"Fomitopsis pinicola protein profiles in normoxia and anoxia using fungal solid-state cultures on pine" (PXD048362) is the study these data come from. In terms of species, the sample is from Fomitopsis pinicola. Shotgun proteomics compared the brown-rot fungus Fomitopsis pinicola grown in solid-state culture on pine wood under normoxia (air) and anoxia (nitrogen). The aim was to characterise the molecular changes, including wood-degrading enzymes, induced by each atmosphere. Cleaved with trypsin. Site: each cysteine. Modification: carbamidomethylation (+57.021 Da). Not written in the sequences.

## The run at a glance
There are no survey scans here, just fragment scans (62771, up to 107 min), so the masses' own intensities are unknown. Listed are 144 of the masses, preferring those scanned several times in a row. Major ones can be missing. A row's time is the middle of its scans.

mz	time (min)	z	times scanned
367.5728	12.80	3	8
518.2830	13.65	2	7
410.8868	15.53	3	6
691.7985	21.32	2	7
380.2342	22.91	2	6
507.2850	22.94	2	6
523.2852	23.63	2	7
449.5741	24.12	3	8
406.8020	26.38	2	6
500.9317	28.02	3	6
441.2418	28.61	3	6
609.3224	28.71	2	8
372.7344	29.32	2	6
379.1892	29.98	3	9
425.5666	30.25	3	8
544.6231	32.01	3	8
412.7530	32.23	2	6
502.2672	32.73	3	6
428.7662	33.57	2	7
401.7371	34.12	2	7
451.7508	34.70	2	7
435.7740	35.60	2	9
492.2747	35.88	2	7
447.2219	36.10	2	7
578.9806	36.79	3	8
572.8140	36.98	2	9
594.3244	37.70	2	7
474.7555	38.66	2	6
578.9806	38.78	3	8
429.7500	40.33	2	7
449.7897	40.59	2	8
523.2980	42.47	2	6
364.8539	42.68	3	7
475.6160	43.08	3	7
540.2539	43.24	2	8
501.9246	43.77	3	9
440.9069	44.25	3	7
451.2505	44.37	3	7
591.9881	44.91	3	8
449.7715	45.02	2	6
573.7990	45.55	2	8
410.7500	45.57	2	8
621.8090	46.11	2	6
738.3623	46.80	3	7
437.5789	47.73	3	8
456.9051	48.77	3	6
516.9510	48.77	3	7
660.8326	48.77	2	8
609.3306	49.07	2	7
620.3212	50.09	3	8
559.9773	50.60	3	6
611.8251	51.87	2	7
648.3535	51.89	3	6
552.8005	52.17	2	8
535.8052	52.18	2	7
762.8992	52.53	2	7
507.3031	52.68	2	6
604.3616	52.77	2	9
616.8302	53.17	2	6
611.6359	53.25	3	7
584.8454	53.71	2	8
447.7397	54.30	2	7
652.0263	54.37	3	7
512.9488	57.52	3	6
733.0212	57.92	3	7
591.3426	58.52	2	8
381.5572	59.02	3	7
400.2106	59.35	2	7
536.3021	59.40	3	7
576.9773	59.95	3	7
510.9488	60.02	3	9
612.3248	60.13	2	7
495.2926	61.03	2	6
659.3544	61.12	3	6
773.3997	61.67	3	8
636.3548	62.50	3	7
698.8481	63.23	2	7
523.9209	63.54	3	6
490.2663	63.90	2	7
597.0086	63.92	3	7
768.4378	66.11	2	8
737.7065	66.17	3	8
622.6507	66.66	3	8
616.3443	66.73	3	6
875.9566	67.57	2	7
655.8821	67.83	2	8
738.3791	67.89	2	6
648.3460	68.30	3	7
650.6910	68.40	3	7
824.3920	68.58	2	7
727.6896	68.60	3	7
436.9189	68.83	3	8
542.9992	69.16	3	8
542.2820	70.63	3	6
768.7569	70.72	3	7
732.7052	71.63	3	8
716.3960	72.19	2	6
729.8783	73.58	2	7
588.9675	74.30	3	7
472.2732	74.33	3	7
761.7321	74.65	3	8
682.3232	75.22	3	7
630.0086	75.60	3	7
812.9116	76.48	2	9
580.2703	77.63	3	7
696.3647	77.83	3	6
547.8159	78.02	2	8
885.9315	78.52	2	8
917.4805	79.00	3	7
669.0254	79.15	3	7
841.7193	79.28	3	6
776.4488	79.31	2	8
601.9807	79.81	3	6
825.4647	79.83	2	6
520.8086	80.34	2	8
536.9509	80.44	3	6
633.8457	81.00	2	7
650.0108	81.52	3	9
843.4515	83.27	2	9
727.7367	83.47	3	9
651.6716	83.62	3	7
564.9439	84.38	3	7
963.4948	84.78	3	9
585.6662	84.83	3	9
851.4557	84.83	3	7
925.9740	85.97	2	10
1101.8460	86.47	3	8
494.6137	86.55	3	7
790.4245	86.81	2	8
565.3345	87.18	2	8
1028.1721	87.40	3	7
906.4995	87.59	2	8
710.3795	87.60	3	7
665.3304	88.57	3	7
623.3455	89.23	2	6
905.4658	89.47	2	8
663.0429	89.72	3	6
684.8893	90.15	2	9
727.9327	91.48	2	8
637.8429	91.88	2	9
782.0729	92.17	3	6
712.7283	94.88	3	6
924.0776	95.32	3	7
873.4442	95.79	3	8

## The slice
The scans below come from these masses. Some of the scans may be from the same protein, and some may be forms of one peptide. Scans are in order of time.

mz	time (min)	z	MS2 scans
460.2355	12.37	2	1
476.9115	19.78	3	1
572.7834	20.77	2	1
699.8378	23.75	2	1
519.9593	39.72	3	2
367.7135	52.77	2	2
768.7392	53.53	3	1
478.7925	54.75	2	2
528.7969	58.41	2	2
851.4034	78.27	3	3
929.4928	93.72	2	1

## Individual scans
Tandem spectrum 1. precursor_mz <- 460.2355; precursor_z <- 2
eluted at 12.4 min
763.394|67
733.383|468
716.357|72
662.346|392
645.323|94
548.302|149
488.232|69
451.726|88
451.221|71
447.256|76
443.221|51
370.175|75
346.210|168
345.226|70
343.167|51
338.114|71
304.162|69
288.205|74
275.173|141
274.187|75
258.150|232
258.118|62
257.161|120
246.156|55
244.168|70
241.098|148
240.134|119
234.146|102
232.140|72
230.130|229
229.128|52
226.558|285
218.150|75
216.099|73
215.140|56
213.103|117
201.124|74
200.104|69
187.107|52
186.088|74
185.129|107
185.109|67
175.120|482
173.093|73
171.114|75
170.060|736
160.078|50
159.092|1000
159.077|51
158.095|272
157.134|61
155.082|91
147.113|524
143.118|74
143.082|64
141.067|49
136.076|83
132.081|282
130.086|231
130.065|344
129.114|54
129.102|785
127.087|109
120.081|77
Peak labels:
* 159.09 = immonium W
* 129.10 = y1-H2O
* 147.11 = y1
* 733.38 = y7
* 662.35 = y6
* 130.09 = y1-NH3
* 230.13 = a2
* 346.21 = y3
* 548.30 = y5
* 275.17 = y2
* 257.16 = y2-H2O
* 645.32 = y6-NH3
* 451.73 = p-NH3++
* 447.26 = y4
* 716.36 = y7-NH3
Potential peptides:
  WANTTAQK, probability 99%

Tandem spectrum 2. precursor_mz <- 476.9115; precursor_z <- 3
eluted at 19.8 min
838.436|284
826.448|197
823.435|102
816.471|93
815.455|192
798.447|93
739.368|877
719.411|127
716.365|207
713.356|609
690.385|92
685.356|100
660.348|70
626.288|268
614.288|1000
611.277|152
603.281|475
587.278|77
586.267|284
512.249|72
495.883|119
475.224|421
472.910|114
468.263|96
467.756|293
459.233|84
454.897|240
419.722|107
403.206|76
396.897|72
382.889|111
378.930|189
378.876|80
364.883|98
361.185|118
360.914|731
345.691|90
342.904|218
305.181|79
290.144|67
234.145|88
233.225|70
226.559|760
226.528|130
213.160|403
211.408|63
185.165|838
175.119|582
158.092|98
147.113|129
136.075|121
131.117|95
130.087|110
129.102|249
Peak labels:
* 614.29 = b5
* 713.36 = b6
* 175.12 = y1
* 603.28 = y5
* 475.22 = y4
* 716.37 = y6
* 826.45 = b7
* 361.19 = y3
* 685.36 = a6
* 158.09 = y1-NH3
* 798.45 = a7
* 290.14 = y2
Potential peptides:
  QRAEEVLQNADR, probability 99%

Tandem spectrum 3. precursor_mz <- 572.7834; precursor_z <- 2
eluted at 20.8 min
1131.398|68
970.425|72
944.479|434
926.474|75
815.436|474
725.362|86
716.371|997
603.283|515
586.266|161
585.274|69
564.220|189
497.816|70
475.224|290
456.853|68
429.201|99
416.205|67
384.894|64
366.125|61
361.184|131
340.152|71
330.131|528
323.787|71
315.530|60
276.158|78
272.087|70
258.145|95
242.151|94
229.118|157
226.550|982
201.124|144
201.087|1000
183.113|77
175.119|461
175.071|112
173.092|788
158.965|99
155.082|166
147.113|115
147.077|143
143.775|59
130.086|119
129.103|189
Compared with scan 2, this peptide measures about 284.16 Da lighter. Recurring here: that scan's y1, y3, y4, y5 and y6. Shifted by that mass: scan 2's b5 to 330.13 (b3 here), b6 to 429.20 (b4 here).
Peak labels:
* 201.09 = b2
* 716.37 = y6
* 173.09 = a2
* 330.13 = b3
* 603.28 = y5
* 815.44 = y7
* 175.12 = y1
* 944.48 = y8
* 475.22 = y4
* 586.27 = y5-NH3
* 229.12 = internal-EV
* 201.12 = internal-EV-CO
* 361.18 = y3
* 429.20 = b4
* 242.15 = internal-LQ
* 926.47 = y8-H2O
* 585.27 = y5-H2O
Potential peptides:
  AEEVLQNADR, probability 99%

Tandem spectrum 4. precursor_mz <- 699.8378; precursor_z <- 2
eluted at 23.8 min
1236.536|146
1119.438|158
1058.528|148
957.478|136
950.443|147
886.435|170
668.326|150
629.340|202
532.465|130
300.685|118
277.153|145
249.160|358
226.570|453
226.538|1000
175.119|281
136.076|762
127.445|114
Peak labels:
* 136.08 = immonium Y
* 249.16 = a2
* 175.12 = y1
* 629.34 = y6
* 886.44 = y9-CH4SO
* 1058.53 = y11-CH4SO
* 950.44 = y9
* 277.15 = b2
* 957.48 = y10-CH4SO
Potential peptides:
  YLTASSM(ox)VSGNPR, probability 90%

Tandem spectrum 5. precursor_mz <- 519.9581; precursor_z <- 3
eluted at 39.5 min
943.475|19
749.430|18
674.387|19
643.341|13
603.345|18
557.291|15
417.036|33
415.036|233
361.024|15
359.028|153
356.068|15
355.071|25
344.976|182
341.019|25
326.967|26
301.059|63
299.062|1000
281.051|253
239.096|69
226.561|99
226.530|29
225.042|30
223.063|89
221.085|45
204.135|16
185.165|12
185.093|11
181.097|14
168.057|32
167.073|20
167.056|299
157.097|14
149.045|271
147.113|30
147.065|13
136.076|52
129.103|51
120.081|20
Peak labels:
* 129.10 = y1-H2O
* 147.11 = y1
* 674.39 = y7
* 603.35 = y6
* 204.14 = y2
* 643.34 = b6
Potential peptides:
  VDKTQALQALQSAGK, probability 90%

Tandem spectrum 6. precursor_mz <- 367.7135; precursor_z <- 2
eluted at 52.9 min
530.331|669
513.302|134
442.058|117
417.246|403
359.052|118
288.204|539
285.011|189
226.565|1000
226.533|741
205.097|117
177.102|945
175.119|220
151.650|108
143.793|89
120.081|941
Peak labels: no assignments
Potential peptides: no reliable match

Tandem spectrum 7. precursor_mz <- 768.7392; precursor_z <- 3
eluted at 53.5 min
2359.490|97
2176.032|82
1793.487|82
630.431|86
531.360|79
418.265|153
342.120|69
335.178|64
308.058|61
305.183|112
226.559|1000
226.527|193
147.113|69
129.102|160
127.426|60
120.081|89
Peak labels:
* 129.10 = y1-H2O
* 418.27 = y4
* 305.18 = y3
* 120.08 = immonium F
* 630.43 = y6
* 531.36 = y5
* 147.11 = y1
Potential peptides:
  KPLNNFQM(ox)TENNNIVILSAK, probability 90%

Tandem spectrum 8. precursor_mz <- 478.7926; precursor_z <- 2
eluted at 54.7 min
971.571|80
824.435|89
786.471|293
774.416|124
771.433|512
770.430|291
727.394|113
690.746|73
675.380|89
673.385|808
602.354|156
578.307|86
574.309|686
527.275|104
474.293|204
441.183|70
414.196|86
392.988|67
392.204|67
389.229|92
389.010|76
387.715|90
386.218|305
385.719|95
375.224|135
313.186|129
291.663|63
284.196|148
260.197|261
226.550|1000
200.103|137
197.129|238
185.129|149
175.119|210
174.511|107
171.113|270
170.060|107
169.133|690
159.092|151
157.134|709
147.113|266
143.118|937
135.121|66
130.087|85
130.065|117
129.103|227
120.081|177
Peak labels:
* 143.12 = a2
* 673.39 = y6
* 786.47 = y7
* 171.11 = b2
* 147.11 = y1
* 260.20 = y2
* 129.10 = y1-H2O
* 474.29 = y4
* 602.35 = y5
* 284.20 = b3
* 375.22 = y3
* 313.19 = internal-LAQ
* 414.20 = internal-AQVD
* 130.09 = y1-NH3
Potential peptides:
  GLLAQVDIK, probability 99%

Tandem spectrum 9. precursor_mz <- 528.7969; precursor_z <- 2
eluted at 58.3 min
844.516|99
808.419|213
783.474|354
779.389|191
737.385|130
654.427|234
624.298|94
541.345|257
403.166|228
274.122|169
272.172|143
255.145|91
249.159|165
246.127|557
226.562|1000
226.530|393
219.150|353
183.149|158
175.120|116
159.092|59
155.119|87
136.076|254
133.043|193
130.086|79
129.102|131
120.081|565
Peak labels:
* 246.13 = a2
* 783.47 = y7
* 541.35 = y5
* 654.43 = y6
* 403.17 = b3
* 133.04 = a1
* 274.12 = b2
* 272.17 = y2
* 175.12 = y1
* 255.15 = y2-NH3
Potential peptides:
  CLEIGIVPR, probability 99%

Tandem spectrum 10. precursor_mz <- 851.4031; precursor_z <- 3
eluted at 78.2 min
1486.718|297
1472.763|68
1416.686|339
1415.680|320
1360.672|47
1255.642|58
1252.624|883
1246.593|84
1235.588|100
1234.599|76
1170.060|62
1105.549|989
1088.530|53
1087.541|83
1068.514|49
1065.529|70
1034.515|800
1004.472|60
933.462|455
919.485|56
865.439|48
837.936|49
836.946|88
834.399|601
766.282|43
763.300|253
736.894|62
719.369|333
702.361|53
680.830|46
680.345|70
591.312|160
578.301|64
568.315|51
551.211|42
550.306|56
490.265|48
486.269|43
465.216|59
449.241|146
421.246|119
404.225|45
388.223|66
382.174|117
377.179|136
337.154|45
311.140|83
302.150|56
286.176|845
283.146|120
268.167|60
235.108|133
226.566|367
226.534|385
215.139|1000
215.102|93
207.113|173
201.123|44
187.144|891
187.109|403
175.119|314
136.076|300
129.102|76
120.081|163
Peak labels:
* 187.11 = a2
* 175.12 = y1
* 136.08 = immonium Y
* 763.30 = y6
* 215.10 = b2
* 836.95 = y14++
* 1246.59 = y10
* 680.35 = y11++
* 1472.76 = y12
* 736.89 = y12++
* 1004.47 = y8
* 1068.51 = y18++
Potential peptides:
  DVSDGENYTVLLNQLKPDECSR, probability 90%

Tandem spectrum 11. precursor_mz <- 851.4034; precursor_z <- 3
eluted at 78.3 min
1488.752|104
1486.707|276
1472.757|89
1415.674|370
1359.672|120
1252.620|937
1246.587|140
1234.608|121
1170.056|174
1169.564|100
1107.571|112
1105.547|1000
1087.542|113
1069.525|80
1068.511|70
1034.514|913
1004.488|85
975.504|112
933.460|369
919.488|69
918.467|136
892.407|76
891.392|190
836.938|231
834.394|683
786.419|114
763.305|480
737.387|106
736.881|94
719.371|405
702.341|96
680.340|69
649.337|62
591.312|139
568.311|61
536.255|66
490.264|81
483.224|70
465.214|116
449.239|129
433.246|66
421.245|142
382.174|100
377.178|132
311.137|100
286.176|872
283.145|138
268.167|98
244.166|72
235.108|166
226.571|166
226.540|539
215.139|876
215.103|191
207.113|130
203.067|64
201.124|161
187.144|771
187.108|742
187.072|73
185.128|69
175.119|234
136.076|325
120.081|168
The same precursor as scan 10 and at about the same time. The peaks in common include scan 10's y1, y6, y8, y10, y11++, y12, y12++ and y14++.
Peak labels:
* 187.11 = a2
* 763.31 = y6
* 136.08 = immonium Y
* 175.12 = y1
* 836.94 = y14++
* 215.10 = b2
* 891.39 = y7
* 1170.06 = y20++ 13C
* 1246.59 = y10
* 918.47 = y15++
* 1359.67 = y11
* 786.42 = y13++
* 737.39 = y12++ 13C
* 1169.56 = y20++
* 736.88 = y12++
* 1472.76 = y12
* 1004.49 = y8
* 680.34 = y11++
Potential peptides:
  DVSDGENYTVLLNQLKPDECSR, probability 99%

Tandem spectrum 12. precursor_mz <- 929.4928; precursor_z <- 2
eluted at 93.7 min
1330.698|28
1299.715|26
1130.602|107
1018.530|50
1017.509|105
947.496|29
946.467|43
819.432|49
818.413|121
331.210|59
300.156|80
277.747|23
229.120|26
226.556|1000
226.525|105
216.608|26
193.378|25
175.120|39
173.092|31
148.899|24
Peak labels:
* 818.41 = y7
* 1130.60 = y10
* 1017.51 = y9
* 300.16 = b3
* 331.21 = y3
* 946.47 = y8
* 175.12 = y1
* 1330.70 = y12
* 229.12 = b2
Potential peptides:
  LDALDSILAQPQFDGVR, probability 99%

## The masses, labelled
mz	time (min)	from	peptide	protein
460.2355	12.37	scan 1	WANTTAQK	Fimbrin (S8DKM7)
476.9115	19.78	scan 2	QRAEEVLQNADR	Fimbrin (S8DKM7)
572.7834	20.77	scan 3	AEEVLQNADR	Fimbrin (S8DKM7)
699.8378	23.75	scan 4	YLTASSM(ox)VSGNPR	Fimbrin (S8DKM7)
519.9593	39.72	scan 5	VDKTQALQALQSAGK	Fimbrin (S8DKM7)
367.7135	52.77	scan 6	no label	-
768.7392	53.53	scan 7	KPLNNFQM(ox)TENNNIVILSAK	Fimbrin (S8DKM7)
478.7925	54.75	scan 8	GLLAQVDIK	Fimbrin (S8DKM7)
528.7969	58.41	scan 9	CLEIGIVPR	F-box domain-containing protein (S8E3C9)
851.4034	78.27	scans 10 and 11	DVSDGENYTVLLNQLKPDECSR	Fimbrin (S8DKM7)
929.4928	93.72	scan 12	LDALDSILAQPQFDGVR	F-box domain-containing protein (S8E3C9)

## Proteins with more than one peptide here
- Scans 1, 2, 3, 4, 5, 7, 8, 10 and 11: 8 peptides of Fimbrin (FOMPIDRAFT_1026319, S8DKM7, Fomitopsis schrenkii). These scans cover residues 36-50, 180-199, 232-240, 290-311, 321-332, 338-350 and 542-549 of its 646 residues.
- Scans 9 and 12: 2 peptides of F-box domain-containing protein (FOMPIDRAFT_1124732, S8E3C9, Fomitopsis schrenkii). These scans cover residues 283-291 and 367-383 of its 453 residues.